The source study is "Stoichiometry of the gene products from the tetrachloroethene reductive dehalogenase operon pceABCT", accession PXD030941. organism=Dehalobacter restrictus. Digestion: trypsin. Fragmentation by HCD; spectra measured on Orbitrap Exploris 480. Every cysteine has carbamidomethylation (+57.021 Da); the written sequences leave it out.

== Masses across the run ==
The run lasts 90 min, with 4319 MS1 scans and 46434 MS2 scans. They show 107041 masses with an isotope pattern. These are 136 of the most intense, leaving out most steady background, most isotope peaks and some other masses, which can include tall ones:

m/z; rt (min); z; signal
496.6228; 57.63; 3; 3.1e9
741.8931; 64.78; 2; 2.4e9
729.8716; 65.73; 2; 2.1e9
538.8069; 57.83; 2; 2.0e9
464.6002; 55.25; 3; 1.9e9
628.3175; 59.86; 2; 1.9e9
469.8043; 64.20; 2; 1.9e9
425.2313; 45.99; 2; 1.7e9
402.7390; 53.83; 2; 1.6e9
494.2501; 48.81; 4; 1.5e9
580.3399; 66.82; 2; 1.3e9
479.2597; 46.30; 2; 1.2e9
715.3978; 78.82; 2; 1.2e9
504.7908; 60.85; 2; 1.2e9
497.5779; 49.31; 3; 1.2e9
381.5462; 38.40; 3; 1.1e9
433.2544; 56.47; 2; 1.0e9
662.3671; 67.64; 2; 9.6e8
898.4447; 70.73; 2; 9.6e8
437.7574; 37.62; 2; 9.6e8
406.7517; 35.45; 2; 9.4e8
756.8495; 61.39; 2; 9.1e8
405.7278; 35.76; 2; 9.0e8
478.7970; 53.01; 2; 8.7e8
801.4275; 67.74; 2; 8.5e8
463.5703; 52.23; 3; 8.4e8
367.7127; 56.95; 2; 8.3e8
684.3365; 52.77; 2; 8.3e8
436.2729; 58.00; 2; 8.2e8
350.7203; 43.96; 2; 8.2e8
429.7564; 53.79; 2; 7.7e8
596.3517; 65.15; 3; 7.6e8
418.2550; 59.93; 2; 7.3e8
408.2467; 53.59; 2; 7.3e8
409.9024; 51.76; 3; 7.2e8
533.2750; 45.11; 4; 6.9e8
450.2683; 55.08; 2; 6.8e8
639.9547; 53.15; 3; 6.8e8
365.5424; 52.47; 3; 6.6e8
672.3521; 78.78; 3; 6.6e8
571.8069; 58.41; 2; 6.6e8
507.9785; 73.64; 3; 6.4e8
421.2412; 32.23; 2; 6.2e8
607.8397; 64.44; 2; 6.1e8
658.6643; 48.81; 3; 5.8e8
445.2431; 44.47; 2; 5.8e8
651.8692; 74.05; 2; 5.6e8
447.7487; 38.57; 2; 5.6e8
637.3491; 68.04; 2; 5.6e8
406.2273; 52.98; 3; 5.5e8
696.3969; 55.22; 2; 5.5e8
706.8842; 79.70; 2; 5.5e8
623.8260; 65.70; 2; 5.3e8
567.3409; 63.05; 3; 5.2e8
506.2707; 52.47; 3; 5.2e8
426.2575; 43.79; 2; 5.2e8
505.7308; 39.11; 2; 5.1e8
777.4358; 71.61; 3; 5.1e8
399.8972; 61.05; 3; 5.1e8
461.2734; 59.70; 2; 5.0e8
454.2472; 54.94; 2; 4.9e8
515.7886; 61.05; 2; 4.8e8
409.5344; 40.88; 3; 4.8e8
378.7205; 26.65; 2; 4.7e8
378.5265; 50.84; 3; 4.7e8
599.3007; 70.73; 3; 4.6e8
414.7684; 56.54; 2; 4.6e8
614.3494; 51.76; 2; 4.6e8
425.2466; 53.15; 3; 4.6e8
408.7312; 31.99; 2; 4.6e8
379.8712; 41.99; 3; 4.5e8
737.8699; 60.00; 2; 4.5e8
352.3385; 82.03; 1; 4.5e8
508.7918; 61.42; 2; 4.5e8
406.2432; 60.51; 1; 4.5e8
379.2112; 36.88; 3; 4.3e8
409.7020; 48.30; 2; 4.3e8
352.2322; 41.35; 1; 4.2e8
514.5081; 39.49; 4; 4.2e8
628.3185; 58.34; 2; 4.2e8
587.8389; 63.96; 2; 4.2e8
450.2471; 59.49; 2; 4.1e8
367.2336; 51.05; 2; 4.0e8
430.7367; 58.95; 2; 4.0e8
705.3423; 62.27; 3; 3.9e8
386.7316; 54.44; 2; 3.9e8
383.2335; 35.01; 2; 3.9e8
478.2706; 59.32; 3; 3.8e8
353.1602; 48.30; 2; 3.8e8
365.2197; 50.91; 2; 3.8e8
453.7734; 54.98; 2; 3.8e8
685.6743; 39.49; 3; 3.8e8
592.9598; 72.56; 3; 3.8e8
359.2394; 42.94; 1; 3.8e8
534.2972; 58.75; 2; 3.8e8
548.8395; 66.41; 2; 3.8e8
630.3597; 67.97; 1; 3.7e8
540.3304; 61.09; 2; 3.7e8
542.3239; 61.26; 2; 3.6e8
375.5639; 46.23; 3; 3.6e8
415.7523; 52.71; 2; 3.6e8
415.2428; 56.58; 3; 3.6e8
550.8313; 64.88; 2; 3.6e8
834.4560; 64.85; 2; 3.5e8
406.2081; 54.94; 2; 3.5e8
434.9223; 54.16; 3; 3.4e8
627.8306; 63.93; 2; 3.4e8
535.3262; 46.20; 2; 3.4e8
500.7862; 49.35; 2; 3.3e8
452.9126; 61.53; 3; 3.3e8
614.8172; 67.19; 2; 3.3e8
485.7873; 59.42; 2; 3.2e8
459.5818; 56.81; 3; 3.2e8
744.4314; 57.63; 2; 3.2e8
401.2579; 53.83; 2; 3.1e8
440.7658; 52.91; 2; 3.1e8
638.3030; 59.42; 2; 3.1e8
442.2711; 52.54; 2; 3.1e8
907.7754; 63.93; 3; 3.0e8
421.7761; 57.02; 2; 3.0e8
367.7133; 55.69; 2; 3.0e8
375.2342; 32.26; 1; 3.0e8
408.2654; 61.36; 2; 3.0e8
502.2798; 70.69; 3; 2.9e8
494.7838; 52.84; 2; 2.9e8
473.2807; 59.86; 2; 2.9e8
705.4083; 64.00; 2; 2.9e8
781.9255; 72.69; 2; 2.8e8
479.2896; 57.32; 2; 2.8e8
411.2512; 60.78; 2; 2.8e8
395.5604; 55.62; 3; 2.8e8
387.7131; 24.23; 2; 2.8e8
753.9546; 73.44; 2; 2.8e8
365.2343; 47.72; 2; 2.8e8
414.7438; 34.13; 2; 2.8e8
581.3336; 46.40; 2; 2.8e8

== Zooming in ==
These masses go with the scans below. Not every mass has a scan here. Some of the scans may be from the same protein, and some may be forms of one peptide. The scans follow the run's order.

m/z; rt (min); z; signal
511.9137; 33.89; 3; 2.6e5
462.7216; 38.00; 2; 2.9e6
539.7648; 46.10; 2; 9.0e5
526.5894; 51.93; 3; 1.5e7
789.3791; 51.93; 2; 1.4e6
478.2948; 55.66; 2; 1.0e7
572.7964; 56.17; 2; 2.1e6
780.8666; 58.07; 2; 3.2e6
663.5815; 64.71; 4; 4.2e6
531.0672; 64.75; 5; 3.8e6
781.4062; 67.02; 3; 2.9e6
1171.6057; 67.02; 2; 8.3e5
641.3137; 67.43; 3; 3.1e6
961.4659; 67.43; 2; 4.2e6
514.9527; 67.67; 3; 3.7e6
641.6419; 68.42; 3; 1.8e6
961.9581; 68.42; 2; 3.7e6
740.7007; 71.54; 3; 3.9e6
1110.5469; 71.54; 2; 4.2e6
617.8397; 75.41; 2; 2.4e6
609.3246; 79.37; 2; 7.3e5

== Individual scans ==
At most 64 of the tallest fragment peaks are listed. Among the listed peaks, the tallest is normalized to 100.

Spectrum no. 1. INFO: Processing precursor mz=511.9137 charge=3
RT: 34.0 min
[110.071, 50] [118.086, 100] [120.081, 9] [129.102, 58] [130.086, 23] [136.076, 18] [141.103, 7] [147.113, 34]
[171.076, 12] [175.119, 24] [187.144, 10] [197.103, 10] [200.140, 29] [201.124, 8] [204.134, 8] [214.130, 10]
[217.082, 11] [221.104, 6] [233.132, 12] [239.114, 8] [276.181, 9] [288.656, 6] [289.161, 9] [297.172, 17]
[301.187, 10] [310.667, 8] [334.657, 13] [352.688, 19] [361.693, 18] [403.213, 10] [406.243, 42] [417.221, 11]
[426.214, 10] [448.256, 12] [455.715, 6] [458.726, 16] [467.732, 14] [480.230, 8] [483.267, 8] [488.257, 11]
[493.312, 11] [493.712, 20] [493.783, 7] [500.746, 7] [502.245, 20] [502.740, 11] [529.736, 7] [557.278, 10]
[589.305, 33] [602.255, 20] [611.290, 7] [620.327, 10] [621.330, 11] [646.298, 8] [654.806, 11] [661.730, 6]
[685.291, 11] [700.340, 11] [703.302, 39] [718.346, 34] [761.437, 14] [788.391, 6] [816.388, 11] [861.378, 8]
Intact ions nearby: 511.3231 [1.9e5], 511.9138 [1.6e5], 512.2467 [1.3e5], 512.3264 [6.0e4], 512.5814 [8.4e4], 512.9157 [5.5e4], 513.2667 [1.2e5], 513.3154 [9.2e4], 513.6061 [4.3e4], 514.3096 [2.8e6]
Assignment: QRSDDTLETAQNR, probability 99%
Protein: Adenylate kinase (adk, A0A857DFS7)
Labelled peaks: 175.12 is y1; 289.16 is y2; 417.22 is y3; 488.26 is y4; 589.31 is y5; 602.26 is b5; 685.29 is b6-18; 700.34 is y6-18; 703.30 is b6; 718.35 is y6; 788.39 is a7; 816.39 is b7

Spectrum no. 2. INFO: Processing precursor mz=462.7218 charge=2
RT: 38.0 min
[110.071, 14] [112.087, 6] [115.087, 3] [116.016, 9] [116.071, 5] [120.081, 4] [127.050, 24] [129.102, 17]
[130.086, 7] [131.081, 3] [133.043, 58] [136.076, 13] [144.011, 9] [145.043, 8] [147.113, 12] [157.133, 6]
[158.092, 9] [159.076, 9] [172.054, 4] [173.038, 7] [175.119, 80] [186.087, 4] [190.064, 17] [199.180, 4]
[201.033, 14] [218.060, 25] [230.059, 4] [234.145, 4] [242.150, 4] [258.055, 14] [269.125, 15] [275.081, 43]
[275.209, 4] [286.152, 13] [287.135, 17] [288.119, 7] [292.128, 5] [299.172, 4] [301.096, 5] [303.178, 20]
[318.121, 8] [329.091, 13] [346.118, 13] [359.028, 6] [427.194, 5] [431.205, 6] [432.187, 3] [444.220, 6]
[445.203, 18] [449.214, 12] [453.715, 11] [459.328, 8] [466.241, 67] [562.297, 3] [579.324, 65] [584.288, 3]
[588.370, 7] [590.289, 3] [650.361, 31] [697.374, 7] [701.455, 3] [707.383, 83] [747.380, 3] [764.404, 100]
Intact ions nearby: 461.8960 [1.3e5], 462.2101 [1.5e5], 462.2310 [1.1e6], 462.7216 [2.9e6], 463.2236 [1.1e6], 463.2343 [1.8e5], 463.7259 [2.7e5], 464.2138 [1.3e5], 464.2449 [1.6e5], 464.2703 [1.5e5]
Assignment: CGGALYQR, probability 99%
Protein: Adenylate kinase (adk, A0A857DFS7)
Labelled peaks: 112.09 is R-17 immonium; 133.04 is a1; 136.08 is Y immonium; 158.09 is y1-17; 175.12 is y1; 186.09 is int GGA; 190.06 is a2; 218.06 is b2; 242.15 is int GAL; 275.08 is b3; 286.15 is y2-17; 292.13 is int YQ; 299.17 is int GGAL; 303.18 is y2; 318.12 is a4; 346.12 is b4; 449.21 is y3-17; 453.72 is precursor-18(2+); 466.24 is y3; 562.30 is y4-17; 579.32 is y4; 650.36 is y5; 707.38 is y6; 747.38 is y7-17; 764.40 is y7

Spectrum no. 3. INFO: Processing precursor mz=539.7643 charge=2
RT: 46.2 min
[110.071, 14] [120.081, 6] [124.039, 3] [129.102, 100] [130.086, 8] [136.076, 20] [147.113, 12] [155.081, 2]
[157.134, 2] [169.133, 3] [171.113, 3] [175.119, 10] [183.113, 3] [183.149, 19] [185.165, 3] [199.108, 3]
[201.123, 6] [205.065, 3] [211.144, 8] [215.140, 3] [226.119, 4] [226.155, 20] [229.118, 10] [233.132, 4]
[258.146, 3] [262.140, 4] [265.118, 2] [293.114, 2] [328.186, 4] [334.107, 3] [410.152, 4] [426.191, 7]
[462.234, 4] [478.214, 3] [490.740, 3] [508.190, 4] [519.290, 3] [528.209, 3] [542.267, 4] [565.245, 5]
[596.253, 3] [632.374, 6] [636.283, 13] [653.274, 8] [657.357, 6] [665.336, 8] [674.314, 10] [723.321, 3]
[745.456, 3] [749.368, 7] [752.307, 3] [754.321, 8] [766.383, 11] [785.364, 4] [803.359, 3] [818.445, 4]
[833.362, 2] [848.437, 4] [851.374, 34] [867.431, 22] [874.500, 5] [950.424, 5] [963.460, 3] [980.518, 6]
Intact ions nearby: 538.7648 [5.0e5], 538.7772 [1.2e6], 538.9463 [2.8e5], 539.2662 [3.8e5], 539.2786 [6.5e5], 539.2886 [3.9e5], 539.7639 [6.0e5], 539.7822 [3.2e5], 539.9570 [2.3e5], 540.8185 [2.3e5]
Assignment: KENM[+15.9949]GVQEK, probability 65% or another sequence or form, probability 35%
Protein: DEAD/DEAH box helicase (GQ588_14240, A0A857DP07), if the peptide is right
Labelled peaks: 129.10 is y1-18; 130.09 is y1-17; 147.11 is y1; 258.15 is b2; 785.36 is b7-18; 803.36 is b7; 950.42 is y8
Likely co-fragmented peptide: IDVIASSEDK [z=2] - 229.12 is b2; 262.14 is y2; 328.19 is b3; 478.21 is y4; 565.25 is y5; 636.28 is y6; 749.37 is y7; 848.44 is y8; 963.46 is y9

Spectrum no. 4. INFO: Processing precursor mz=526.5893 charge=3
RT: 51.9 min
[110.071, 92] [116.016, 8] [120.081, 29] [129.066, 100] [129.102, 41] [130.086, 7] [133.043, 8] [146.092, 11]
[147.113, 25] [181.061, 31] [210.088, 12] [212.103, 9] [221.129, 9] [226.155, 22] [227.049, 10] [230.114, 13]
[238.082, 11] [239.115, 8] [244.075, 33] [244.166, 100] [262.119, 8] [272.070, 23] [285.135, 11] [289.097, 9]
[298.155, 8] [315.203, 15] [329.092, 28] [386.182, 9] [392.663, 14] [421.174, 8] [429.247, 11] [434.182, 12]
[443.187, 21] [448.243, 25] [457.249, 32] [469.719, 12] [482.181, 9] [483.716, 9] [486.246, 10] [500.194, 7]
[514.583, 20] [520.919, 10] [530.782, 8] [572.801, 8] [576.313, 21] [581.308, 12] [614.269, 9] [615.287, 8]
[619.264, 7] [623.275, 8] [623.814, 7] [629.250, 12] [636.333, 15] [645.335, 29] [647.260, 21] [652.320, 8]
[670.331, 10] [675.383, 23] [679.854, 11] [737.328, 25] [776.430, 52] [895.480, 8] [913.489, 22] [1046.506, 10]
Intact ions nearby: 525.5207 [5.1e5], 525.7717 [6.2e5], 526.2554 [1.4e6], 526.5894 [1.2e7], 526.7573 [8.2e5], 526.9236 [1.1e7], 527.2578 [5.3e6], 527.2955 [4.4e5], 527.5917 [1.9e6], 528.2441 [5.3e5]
Assignment: QCGATFHTVFNAPK, probability 99%
Protein: Adenylate kinase (adk, A0A857DFS7)
Labelled peaks: 110.07 is H immonium; 120.08 is F immonium; 129.07 is int GA; 129.10 is y1-18; 130.09 is y1-17; 133.04 is C(cam) immonium; 147.11 is y1; 212.10 is int GAT-18; 226.16 is y2-18; 230.11 is int GAT; 239.12 is int HT; 244.17 is y2; 262.12 is int FN; 272.07 is b2-17; 285.14 is int FH; 289.10 is b2; 315.20 is y3; 329.09 is b3-17; 386.18 is int TFH; 392.66 is b7-18(2+); 429.25 is y4; 443.19 is b8-18(2+); 448.24 is y8-18(2+); 457.25 is y8(2+); 500.19 is b5-18; 520.92 is precursor-17(3+); 530.78 is y9(2+); 576.31 is y5; 581.31 is y10(2+); 623.28 is b11-18(2+); 636.33 is y12-18(2+); 645.34 is y12(2+); 647.26 is b6-18; 675.38 is y6; 776.43 is y7; 895.48 is y8-18; 913.49 is y8

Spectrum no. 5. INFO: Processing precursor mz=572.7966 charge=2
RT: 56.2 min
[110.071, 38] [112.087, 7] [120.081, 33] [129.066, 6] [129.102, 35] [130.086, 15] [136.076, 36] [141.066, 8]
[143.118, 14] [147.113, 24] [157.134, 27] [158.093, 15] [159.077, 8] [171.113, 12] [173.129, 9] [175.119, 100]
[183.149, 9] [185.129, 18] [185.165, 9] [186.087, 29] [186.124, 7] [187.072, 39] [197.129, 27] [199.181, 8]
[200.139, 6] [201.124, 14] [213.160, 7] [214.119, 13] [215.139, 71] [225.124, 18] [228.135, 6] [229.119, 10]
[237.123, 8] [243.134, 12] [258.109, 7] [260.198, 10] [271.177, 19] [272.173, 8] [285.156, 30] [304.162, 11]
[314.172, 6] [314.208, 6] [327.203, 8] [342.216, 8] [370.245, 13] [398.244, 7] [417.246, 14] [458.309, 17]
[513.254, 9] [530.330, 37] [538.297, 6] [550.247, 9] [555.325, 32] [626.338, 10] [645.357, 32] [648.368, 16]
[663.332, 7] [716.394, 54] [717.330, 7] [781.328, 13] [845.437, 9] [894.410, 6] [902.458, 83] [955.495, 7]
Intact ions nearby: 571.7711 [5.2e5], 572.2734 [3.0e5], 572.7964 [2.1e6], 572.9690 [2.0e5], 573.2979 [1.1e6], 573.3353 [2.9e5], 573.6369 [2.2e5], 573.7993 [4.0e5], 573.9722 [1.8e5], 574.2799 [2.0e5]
Assignment: ELGEADLLER, probability 99%
Protein: Adenylate kinase (adk, A0A857DFS7)
Labelled peaks: 112.09 is R-17 immonium; 158.09 is y1-17; 175.12 is y1; 215.14 is a2; 225.12 is b2-18; 243.13 is b2; 258.11 is int GEA; 304.16 is y2; 417.25 is y3; 530.33 is y4; 645.36 is y5; 716.39 is y6; 845.44 is y7; 902.46 is y8

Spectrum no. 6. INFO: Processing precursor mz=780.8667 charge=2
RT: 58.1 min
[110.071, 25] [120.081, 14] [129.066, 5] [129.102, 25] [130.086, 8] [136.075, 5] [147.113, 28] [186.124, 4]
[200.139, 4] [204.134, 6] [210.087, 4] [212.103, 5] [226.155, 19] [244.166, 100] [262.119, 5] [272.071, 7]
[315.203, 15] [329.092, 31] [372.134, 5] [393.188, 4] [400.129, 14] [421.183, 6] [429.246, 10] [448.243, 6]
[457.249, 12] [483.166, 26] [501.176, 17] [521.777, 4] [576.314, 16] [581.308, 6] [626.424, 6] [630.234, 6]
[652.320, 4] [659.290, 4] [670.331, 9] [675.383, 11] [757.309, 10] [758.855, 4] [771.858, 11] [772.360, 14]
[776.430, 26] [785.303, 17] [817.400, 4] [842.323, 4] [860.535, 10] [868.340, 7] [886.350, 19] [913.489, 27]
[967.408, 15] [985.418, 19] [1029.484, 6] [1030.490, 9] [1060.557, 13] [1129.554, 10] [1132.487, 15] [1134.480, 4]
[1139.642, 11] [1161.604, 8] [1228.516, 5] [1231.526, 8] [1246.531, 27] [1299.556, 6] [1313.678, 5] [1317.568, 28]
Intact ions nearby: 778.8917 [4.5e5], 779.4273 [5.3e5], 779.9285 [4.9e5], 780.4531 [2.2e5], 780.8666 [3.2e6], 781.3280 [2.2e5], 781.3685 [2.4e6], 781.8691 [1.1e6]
Against scan 4, the neutral mass is about 17.03 Da lighter. The peaks in common include that scan's y3, y4, y5, y6, y7, y8, y8(2+) and y10(2+). Moved by the same mass: that scan's b2 to 272.07.
Assignment: [-17.0265]-QCGATFHTVFNAPK, probability 99%
Protein: Adenylate kinase (adk, A0A857DFS7)
Labelled peaks: 110.07 is H immonium; 120.08 is F immonium; 129.07 is int GA; 129.10 is y1-18; 130.09 is y1-17; 147.11 is y1; 226.16 is y2-18; 244.17 is y2; 262.12 is int FN; 272.07 is b2; 315.20 is y3; 329.09 is b3; 372.13 is a4; 400.13 is b4; 429.25 is y4; 448.24 is y8-18(2+); 457.25 is y8(2+); 483.17 is b5-18; 501.18 is b5; 521.78 is y9-18(2+); 576.31 is y5; 581.31 is y10(2+); 630.23 is b6-18; 659.29 is b12(2+); 675.38 is y6; 757.31 is a7; 771.86 is precursor-18(2+); 772.36 is precursor-17(2+); 776.43 is y7; 785.30 is b7; 868.34 is b8-18; 886.35 is b8; 913.49 is y8; 967.41 is b9-18; 985.42 is b9; 1060.56 is y9; 1132.49 is b10; 1161.60 is y10; 1228.52 is b11-18; 1246.53 is b11; 1299.56 is b12-18; 1317.57 is b12

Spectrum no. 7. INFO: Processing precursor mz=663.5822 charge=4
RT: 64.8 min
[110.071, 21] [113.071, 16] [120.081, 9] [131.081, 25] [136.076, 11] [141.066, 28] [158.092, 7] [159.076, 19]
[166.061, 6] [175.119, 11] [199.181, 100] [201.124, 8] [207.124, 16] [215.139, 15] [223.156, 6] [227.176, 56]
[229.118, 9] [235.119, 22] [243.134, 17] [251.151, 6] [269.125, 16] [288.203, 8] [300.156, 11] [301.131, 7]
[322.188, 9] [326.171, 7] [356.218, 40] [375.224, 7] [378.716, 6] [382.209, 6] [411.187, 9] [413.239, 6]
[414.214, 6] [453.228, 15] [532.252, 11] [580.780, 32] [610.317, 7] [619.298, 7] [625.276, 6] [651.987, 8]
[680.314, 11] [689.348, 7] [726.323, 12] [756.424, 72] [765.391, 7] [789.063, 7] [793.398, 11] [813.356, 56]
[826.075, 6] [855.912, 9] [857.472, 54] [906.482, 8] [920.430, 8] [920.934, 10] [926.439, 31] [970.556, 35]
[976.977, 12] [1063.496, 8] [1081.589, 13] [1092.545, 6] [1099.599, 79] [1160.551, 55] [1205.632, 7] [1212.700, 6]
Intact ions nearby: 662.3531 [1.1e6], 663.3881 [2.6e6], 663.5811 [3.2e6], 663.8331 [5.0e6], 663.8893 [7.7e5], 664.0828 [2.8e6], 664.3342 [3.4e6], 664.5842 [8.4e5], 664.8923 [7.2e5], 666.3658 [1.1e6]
Assignment: GTQADLLIEHYHIPHISTGDMFR, probability 99%
Protein: Adenylate kinase (adk, A0A857DFS7)
Labelled peaks: 110.07 is H immonium; 120.08 is F immonium; 131.08 is a2; 136.08 is Y immonium; 141.07 is b2-18; 158.09 is y1-17; 159.08 is b2; 175.12 is y1; 269.13 is b3-18; 300.16 is int ADL; 322.19 is y2; 413.24 is int ADLL; 414.21 is int YHI; 453.23 is y3; 532.25 is y9(2+); 580.78 is y10(2+); 625.28 is y5; 689.35 is y17(3+); 726.32 is y6; 765.39 is y19(3+); 789.06 is y20(3+); 813.36 is y7; 855.91 is y14(2+); 920.43 is y15(2+); 920.93 is y15(2+) iso1; 926.44 is y8; 976.98 is y16(2+); 1063.50 is y9; 1160.55 is y10
Likely co-fragmented peptide: IIEITPNGIIDK [z=2] - 227.18 is b2; 356.22 is b3; 375.22 is y3; 756.42 is y7; 857.47 is y8; 970.56 is y9; 1099.60 is y10

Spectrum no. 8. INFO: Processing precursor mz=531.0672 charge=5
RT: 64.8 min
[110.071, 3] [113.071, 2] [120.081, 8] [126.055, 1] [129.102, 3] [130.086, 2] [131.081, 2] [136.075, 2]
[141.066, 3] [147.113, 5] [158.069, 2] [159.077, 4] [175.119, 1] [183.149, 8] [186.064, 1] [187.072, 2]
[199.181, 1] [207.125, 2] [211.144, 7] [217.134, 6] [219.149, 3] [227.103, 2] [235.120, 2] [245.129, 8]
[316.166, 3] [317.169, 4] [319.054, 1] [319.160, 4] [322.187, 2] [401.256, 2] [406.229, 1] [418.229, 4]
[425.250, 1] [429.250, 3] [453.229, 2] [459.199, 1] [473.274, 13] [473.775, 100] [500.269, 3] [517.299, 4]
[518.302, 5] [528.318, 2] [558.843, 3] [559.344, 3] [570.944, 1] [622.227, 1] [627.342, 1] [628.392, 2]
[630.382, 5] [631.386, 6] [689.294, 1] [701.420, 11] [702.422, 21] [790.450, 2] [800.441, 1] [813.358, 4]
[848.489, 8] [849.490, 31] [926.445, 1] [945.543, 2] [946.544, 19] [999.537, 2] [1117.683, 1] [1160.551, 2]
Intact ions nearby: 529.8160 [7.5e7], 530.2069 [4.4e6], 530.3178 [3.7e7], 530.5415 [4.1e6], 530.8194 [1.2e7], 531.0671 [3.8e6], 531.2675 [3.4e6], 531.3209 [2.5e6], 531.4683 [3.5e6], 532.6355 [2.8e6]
The same neutral mass as scan 7, at another charge and at about the same time. The peaks in common include that scan's b2, y1, y2, y3, y7, y8 and y10.
Assignment: GTQADLLIEHYHIPHISTGDMFR, probability 90%
Protein: Adenylate kinase (adk, A0A857DFS7)
Labelled peaks: 110.07 is H immonium; 120.08 is F immonium; 131.08 is a2; 136.08 is Y immonium; 141.07 is b2-18; 159.08 is b2; 175.12 is y1; 322.19 is y2; 453.23 is y3; 570.94 is y14(3+); 813.36 is y7; 926.45 is y8; 1160.55 is y10
Likely co-fragmented peptide: IPFALVVGDK [z=2] - 147.11 is y1; 211.14 is b2; 319.16 is y3; 418.23 is y4; 429.25 is b4; 517.30 is y5; 630.38 is y6; 701.42 is y7; 848.49 is y8; 945.54 is y9

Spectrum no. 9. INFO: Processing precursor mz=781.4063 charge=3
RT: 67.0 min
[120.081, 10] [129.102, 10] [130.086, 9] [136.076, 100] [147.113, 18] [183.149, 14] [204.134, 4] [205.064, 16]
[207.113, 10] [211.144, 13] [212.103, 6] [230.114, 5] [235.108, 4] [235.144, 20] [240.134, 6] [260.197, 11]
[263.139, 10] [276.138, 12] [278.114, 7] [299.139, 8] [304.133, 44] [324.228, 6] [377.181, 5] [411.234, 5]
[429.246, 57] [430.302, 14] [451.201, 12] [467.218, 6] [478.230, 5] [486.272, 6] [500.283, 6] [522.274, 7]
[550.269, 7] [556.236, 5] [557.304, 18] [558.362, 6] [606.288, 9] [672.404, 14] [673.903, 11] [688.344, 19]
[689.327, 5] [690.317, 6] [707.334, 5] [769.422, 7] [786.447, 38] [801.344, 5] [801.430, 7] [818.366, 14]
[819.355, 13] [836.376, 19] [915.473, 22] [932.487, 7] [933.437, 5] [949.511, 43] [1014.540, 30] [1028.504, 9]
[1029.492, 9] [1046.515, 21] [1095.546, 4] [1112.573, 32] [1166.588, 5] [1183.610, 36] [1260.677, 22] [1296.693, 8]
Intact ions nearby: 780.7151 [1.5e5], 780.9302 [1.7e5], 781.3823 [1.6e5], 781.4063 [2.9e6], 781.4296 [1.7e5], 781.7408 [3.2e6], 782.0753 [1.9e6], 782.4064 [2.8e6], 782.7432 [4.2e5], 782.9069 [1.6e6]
Assignment: VYNTQTEPLIAYYNNQGLLK, probability 99%
Protein: Adenylate kinase (adk, A0A857DFS7)
Labelled peaks: 129.10 is y1-18; 130.09 is y1-17; 136.08 is Y immonium; 147.11 is y1; 183.15 is int PL-28; 207.11 is int AY-28; 211.14 is int PL; 212.10 is int TQ-18; 230.11 is int TQ; 235.11 is int AY; 235.14 is a2; 260.20 is y2; 263.14 is b2; 278.11 is int YN; 324.23 is int PLI; 377.18 is b3; 430.30 is y4; 478.23 is b4; 558.36 is y5; 606.29 is b5; 672.40 is y6; 689.33 is b6-18; 707.33 is b6; 769.42 is y7-17; 786.45 is y7; 818.37 is b7-18; 819.36 is b7-17; 836.38 is b7; 932.49 is y8-17; 933.44 is b8; 949.51 is y8; 1028.50 is b9-18; 1029.49 is b9-17; 1046.52 is b9; 1095.55 is y9-17; 1112.57 is y9; 1166.59 is y10-17; 1183.61 is y10; 1296.69 is y11
Likely co-fragmented peptide: M[+15.9949]GVFVVNIMGAPGAGK [z=2] - 204.13 is y2; 205.06 is b2; 304.13 is b3; 429.25 is y5; 451.20 is b4; 500.28 is y6; 550.27 is b5; 557.30 is y7; 688.34 is y8; 801.43 is y9; 915.47 is y10; 1014.54 is y11; 1260.68 is y13

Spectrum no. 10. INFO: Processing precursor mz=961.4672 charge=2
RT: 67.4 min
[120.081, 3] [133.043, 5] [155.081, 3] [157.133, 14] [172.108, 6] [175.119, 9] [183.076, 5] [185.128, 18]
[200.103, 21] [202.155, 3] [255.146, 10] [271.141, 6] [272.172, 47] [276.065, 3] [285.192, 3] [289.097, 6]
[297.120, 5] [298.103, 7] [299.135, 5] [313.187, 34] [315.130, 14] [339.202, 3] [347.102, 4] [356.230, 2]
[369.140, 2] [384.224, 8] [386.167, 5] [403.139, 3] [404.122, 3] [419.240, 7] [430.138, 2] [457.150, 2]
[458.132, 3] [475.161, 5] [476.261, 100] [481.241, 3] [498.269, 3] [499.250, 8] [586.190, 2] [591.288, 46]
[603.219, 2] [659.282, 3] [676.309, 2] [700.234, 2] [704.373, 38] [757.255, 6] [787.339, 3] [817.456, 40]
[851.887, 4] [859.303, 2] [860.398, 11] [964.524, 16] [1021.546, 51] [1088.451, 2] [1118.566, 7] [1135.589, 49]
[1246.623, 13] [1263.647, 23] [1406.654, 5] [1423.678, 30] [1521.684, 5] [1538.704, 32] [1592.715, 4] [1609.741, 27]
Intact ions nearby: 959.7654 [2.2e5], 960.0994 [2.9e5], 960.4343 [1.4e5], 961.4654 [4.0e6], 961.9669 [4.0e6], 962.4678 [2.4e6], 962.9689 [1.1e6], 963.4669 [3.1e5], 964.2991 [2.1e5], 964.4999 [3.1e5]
Assignment: LAQADCQNGFLLDGFPR, probability 99%
Protein: Adenylate kinase (adk, A0A857DFS7)
Labelled peaks: 120.08 is F immonium; 133.04 is C(cam) immonium; 157.13 is a2; 172.11 is int AQ-28; 175.12 is y1; 185.13 is b2; 200.10 is int AQ; 255.15 is y2-17; 271.14 is int AQA; 272.17 is y2; 276.07 is int DC; 285.19 is a3; 289.10 is int CQ; 313.19 is b3; 315.13 is int QAD; 347.10 is int ADC; 356.23 is a4; 384.22 is b4; 386.17 is int AQAD; 403.14 is int CQN; 404.12 is int DCQ; 419.24 is y3; 475.16 is int QADC; 476.26 is y4; 481.24 is b5-18; 499.25 is b5; 591.29 is y5; 659.28 is b6; 704.37 is y6; 787.34 is b7; 817.46 is y7; 860.40 is y15-18(2+); 964.52 is y8; 1021.55 is y9; 1088.45 is b10-17; 1118.57 is y10-17; 1135.59 is y10; 1246.62 is y11-17; 1263.65 is y11; 1406.65 is y12-17; 1423.68 is y12; 1521.68 is y13-17; 1538.70 is y13; 1592.72 is y14-17; 1609.74 is y14

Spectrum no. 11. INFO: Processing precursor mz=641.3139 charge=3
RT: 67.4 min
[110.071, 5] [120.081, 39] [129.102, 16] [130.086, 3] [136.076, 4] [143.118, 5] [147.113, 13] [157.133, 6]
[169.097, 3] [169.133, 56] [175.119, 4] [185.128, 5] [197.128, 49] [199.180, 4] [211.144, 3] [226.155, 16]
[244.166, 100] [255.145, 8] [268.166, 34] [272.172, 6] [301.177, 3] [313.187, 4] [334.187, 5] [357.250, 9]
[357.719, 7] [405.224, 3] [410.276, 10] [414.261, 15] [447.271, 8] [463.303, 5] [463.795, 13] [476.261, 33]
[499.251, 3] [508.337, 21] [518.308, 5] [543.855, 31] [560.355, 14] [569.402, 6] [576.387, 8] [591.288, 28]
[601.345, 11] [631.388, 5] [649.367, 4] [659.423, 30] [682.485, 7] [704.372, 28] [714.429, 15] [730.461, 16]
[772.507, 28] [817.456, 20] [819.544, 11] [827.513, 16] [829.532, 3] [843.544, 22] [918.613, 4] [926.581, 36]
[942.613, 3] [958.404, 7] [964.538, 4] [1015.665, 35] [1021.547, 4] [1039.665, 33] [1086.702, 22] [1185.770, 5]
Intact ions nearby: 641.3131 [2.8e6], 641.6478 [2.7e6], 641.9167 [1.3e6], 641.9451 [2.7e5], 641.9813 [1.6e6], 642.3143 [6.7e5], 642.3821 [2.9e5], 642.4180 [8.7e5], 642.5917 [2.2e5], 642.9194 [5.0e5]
Same neutral mass as scan 10, at another charge and at about the same time. Shared peaks include scan 10's b5, y1, y2, y4, y5, y6, y7 and y9.
Assignment: LAQADCQNGFLLDGFPR, probability 99%
Protein: Adenylate kinase (adk, A0A857DFS7)
Labelled peaks: 120.08 is F immonium; 157.13 is a2; 175.12 is y1; 185.13 is b2; 255.15 is y2-17; 272.17 is y2; 313.19 is b3; 476.26 is y4; 499.25 is b5; 591.29 is y5; 704.37 is y6; 817.46 is y7; 958.40 is b9; 1021.55 is y9

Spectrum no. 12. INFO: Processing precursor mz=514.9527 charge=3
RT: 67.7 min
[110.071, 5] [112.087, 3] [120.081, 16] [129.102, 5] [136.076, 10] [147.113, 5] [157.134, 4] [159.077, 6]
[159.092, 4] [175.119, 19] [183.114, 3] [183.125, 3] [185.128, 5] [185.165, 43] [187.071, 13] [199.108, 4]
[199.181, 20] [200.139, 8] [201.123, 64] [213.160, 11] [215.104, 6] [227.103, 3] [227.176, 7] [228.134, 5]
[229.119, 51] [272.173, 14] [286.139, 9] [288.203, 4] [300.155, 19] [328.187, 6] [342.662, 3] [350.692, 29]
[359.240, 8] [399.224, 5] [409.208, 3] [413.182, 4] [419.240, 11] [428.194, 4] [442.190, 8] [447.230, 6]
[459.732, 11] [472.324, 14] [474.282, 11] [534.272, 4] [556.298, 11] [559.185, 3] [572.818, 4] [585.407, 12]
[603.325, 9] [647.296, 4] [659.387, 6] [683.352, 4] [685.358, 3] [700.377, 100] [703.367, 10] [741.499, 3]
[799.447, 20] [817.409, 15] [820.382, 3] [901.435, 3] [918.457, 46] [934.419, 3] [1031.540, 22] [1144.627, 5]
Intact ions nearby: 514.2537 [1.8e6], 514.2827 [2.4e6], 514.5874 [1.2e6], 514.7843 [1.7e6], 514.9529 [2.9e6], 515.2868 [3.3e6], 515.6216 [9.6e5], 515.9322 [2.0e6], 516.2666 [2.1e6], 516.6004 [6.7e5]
Assignment: IVDALITNFHFPR, probability 99%
Protein: S-adenosylmethionine:tRNA ribosyltransferase-isomerase (queA, A0A857DIJ4)
Labelled peaks: 110.07 is H immonium; 112.09 is R-17 immonium; 120.08 is F immonium; 175.12 is y1; 185.17 is a2; 213.16 is b2; 272.17 is y2; 286.14 is int VDA; 300.16 is int DAL; 328.19 is b3; 399.22 is b4; 409.21 is y6(2+); 419.24 is y3; 459.73 is y7(2+); 556.30 is y4; 572.82 is y9(2+); 703.37 is y5; 817.41 is y6; 901.44 is y7-17; 918.46 is y7; 1031.54 is y8; 1144.63 is y9

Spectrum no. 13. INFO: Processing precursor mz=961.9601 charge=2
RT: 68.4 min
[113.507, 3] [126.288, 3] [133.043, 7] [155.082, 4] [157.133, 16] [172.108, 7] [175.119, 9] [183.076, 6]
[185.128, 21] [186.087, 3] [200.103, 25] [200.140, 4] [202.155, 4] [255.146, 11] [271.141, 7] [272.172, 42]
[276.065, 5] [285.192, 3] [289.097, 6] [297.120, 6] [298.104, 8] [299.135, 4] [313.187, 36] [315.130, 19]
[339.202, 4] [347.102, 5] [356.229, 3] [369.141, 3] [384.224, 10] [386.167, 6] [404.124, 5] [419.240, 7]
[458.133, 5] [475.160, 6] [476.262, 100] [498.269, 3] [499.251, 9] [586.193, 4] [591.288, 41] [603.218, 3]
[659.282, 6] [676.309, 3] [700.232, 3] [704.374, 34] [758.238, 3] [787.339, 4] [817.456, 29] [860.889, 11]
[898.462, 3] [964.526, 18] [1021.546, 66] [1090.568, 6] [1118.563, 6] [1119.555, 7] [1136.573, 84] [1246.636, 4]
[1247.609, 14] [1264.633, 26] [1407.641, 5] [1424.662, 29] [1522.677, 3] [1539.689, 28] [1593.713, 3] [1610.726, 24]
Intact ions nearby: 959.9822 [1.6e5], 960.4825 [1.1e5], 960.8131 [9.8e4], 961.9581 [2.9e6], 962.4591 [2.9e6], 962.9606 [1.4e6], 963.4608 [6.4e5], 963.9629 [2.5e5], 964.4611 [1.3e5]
Compared with scan 11, the neutral mass is about 0.99 Da heavier. Recurring here: scan 11's b5, y1, y2, y4, y5, y6, y7 and y9.
Assignment: LAQADCQN[+0.9840]GFLLDGFPR, probability 99%
Protein: Adenylate kinase (adk, A0A857DFS7)
Labelled peaks: 133.04 is C(cam) immonium; 157.13 is a2; 172.11 is int AQ-28; 175.12 is y1; 185.13 is b2; 200.10 is int AQ; 255.15 is y2-17; 271.14 is int AQA; 272.17 is y2; 276.07 is int DC; 285.19 is a3; 289.10 is int CQ; 313.19 is b3; 315.13 is int QAD; 347.10 is int ADC; 356.23 is a4; 384.22 is b4; 386.17 is int AQAD; 404.12 is int DCQ; 419.24 is y3; 475.16 is int QADC; 476.26 is y4; 499.25 is b5; 591.29 is y5; 659.28 is b6; 704.37 is y6; 787.34 is b7; 817.46 is y7; 860.89 is y15-18(2+); 964.53 is y8; 1021.55 is y9; 1118.56 is y10-18; 1119.56 is y10-17; 1136.57 is y10; 1247.61 is y11-17; 1264.63 is y11; 1407.64 is y12-17; 1424.66 is y12; 1539.69 is y13; 1593.71 is y14-17; 1610.73 is y14

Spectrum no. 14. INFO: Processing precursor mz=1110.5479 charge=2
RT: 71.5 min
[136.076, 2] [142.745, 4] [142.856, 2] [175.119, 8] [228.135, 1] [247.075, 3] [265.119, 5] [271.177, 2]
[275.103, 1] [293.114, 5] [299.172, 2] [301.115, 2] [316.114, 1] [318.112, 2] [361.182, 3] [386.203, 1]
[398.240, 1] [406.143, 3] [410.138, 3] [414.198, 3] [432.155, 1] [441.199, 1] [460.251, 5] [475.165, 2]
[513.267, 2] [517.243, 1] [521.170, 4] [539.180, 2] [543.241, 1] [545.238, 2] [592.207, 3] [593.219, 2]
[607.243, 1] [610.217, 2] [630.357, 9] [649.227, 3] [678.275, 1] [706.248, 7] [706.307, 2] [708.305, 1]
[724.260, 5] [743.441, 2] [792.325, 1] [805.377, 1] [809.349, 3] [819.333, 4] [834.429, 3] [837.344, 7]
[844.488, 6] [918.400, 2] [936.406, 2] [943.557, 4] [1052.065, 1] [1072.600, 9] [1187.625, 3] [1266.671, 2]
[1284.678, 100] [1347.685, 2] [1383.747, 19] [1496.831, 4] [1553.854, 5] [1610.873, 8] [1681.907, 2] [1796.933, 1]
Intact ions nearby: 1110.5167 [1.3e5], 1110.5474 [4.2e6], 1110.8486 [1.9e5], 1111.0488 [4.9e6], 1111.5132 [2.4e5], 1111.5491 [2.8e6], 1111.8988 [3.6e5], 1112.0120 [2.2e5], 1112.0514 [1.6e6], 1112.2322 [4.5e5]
Assignment: EYMDAGGLVPDEVTIGIVADR, probability 99%
Protein: Adenylate kinase (adk, A0A857DFS7)
Labelled peaks: 136.08 is Y immonium; 175.12 is y1; 228.14 is int GGL; 247.08 is int MD; 265.12 is a2; 275.10 is b2-18; 293.11 is b2; 299.17 is int AGGL; 301.12 is int DAGG; 318.11 is int MDA; 361.18 is y3; 406.14 is b3-18; 410.14 is int YMD; 441.20 is int VPDE; 460.25 is y4; 521.17 is b4-18; 539.18 is b4; 592.21 is b5-18; 610.22 is b5; 630.36 is y6; 649.23 is b6-18; 706.25 is b7-18; 724.26 is b7; 743.44 is y7; 809.35 is a8; 819.33 is b8-18; 837.34 is b8; 844.49 is y8; 918.40 is b9-18; 936.41 is b9; 943.56 is y9; 1072.60 is y10; 1187.63 is y11; 1266.67 is y12-18; 1284.68 is y12; 1383.75 is y13; 1496.83 is y14; 1553.85 is y15; 1610.87 is y16; 1681.91 is y17; 1796.93 is y18

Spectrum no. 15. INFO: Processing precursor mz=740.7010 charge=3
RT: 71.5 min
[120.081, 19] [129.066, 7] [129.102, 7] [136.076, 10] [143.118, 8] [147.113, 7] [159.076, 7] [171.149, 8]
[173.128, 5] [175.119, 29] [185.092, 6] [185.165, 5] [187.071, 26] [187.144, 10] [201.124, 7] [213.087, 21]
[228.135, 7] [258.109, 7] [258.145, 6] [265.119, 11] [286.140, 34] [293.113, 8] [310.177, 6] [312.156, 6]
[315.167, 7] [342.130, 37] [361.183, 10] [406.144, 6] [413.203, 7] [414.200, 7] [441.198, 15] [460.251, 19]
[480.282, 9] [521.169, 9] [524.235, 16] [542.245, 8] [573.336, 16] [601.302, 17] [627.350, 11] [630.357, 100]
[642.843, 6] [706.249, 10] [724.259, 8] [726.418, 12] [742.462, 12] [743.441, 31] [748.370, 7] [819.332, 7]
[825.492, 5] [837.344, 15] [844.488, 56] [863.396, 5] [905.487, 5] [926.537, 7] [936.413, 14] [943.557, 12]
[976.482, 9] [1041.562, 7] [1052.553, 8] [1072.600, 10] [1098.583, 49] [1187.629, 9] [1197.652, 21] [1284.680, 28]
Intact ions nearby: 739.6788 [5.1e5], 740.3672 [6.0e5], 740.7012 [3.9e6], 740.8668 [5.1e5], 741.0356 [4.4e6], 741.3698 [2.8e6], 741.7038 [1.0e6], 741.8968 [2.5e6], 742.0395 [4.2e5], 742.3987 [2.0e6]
The same neutral mass as scan 14, in a different charge state and at about the same time. The peaks in common include scan 14's y4, y6, y7, y8, y9, y10, y11 and y12.
Assignment: EYMDAGGLVPDEVTIGIVADR, probability 99%
Protein: Adenylate kinase (adk, A0A857DFS7)
Labelled peaks: 136.08 is Y immonium; 159.08 is int DA-28; 173.13 is int VT-28; 175.12 is y1; 185.09 is int PD-28; 187.07 is int DA; 201.12 is int VT; 213.09 is int PD; 228.14 is int GGL; 265.12 is a2; 286.14 is int VAD; 293.11 is b2; 312.16 is int VPD; 342.13 is int PDE; 361.18 is y3; 406.14 is b3-18; 441.20 is int VPDE; 460.25 is y4; 521.17 is b4-18; 542.25 is int PDEVT; 573.34 is y5; 630.36 is y6; 642.84 is y12(2+); 706.25 is b7-18; 724.26 is b7; 726.42 is y7-17; 743.44 is y7; 819.33 is b8-18; 837.34 is b8; 844.49 is y8; 926.54 is y9-17; 936.41 is b9; 943.56 is y9; 1072.60 is y10; 1187.63 is y11; 1284.68 is y12
Likely co-fragmented peptide: GAEFVLDFPPEMK [z=2] - 129.07 is b2; 147.11 is y1; 258.11 is b3; 601.30 is y5; 748.37 is y6; 863.40 is y7; 976.48 is b9

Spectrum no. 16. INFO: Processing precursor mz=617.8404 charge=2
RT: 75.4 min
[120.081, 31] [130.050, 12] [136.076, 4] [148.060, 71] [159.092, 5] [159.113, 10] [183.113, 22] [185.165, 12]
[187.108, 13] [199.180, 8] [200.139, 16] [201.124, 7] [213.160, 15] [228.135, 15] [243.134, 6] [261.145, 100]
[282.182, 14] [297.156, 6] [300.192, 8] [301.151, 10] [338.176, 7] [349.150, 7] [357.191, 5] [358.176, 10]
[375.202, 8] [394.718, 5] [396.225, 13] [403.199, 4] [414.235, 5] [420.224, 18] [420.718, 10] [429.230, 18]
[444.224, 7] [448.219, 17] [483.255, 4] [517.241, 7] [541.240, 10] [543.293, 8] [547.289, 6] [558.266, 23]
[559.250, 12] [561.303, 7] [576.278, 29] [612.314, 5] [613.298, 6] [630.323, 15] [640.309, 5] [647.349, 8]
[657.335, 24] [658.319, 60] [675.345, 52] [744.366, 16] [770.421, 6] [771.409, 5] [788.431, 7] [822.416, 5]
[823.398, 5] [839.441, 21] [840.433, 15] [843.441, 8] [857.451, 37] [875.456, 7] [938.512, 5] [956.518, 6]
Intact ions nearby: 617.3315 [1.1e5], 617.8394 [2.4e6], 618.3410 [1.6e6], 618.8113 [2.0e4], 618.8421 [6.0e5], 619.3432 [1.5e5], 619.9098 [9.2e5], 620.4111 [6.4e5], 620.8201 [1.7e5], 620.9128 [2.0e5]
Assignment: QVFSNVLSVLE, probability 99%
Protein: Adenylate kinase (adk, A0A857DFS7)
Labelled peaks: 120.08 is F immonium; 130.05 is y1-18; 148.06 is y1; 159.11 is int SV-28; 183.11 is int LS-18; 185.17 is int VL-28; 187.11 is int SV; 200.14 is a2; 201.12 is int LS; 213.16 is int VL; 228.14 is b2; 243.13 is y2-18; 261.15 is y2; 282.18 is int VLS-18; 300.19 is int VLS; 301.15 is int SNV; 349.15 is int FSN; 357.19 is b3-18; 358.18 is b3-17; 375.20 is b3; 414.24 is int SNVL; 429.23 is y4-18; 444.22 is b4-18; 448.22 is int VFSN; 558.27 is b5-18; 559.25 is b5-17; 576.28 is b5; 647.35 is a6; 657.34 is b6-18; 658.32 is b6-17; 675.35 is b6; 770.42 is b7-18; 771.41 is b7-17; 788.43 is b7; 843.44 is y8-17; 857.45 is b8-18; 875.46 is b8; 956.52 is b9-18

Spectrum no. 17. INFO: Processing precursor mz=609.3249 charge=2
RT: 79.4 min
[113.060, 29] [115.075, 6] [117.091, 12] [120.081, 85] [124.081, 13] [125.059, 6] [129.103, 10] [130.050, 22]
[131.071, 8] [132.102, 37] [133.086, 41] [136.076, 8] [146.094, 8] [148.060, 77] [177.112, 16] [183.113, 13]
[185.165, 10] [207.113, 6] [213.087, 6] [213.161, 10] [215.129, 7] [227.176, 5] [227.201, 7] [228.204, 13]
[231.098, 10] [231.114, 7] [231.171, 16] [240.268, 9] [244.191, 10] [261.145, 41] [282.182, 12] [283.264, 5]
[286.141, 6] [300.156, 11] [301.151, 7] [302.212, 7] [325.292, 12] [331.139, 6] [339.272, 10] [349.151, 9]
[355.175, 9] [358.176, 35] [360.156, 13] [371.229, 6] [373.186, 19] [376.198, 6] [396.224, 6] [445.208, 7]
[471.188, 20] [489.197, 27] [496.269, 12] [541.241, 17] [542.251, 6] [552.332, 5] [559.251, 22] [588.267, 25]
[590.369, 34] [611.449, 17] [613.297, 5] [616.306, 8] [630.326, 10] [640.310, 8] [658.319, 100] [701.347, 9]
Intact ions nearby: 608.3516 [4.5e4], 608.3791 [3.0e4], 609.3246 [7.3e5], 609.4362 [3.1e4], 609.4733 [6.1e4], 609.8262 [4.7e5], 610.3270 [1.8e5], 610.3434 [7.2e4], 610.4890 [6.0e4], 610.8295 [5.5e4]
Against scan 16, the neutral mass is about 17.03 Da lighter. Shared peaks include that scan's y1 and y2. Shifted by that mass: that scan's b3 to 358.18, b5 to 559.25, b6 to 658.32.
Assignment: [-17.0265]-QVFSNVLSVLE, probability 99%
Protein: Adenylate kinase (adk, A0A857DFS7)
Labelled peaks: 120.08 is F immonium; 130.05 is y1-18; 148.06 is y1; 183.11 is a2; 185.17 is int VL-28; 213.16 is int VL; 261.15 is y2; 301.15 is int SNV; 331.14 is int FSN-18; 349.15 is int FSN; 358.18 is b3; 445.21 is b4; 541.24 is b5-18; 559.25 is b5; 630.33 is a6; 640.31 is b6-18; 658.32 is b6

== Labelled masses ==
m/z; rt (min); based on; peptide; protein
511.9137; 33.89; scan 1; QRSDDTLETAQNR; adk
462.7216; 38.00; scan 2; CGGALYQR; adk
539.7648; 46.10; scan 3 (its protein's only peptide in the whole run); KENM[+15.9949]GVQEK (uncertain); DEAD/DEAH box helicase (A0A857DP07), if the peptide is right (rests on one peptide)
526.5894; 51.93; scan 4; QCGATFHTVFNAPK; adk
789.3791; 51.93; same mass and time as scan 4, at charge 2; QCGATFHTVFNAPK; adk
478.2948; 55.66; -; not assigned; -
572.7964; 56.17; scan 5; ELGEADLLER; adk
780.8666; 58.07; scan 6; [-17.0265]-QCGATFHTVFNAPK; adk
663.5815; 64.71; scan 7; GTQADLLIEHYHIPHISTGDMFR; adk
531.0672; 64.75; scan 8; GTQADLLIEHYHIPHISTGDMFR; adk
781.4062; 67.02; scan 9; VYNTQTEPLIAYYNNQGLLK; adk
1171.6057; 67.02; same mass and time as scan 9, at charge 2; VYNTQTEPLIAYYNNQGLLK; adk
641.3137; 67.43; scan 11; LAQADCQNGFLLDGFPR; adk
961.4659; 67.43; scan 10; LAQADCQNGFLLDGFPR; adk
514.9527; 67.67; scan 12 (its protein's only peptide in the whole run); IVDALITNFHFPR; queA (rests on one peptide)
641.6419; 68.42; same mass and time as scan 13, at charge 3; LAQADCQN[+0.9840]GFLLDGFPR; adk
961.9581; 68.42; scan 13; LAQADCQN[+0.9840]GFLLDGFPR; adk
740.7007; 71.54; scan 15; EYMDAGGLVPDEVTIGIVADR; adk
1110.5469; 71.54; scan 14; EYMDAGGLVPDEVTIGIVADR; adk
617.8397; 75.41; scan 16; QVFSNVLSVLE; adk
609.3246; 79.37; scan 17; [-17.0265]-QVFSNVLSVLE; adk

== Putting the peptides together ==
- Scans 1, 2, 4, 5, 6, 7, 8, 9, 10, 11, 13, 14, 15, 16 and 17: 9 peptides of Adenylate kinase (adk, A0A857DFS7). These scans cover residues 14-36, 51-88, 114-123, 132-145, 153-171, 174-193 and 203-213 of its 213 residues.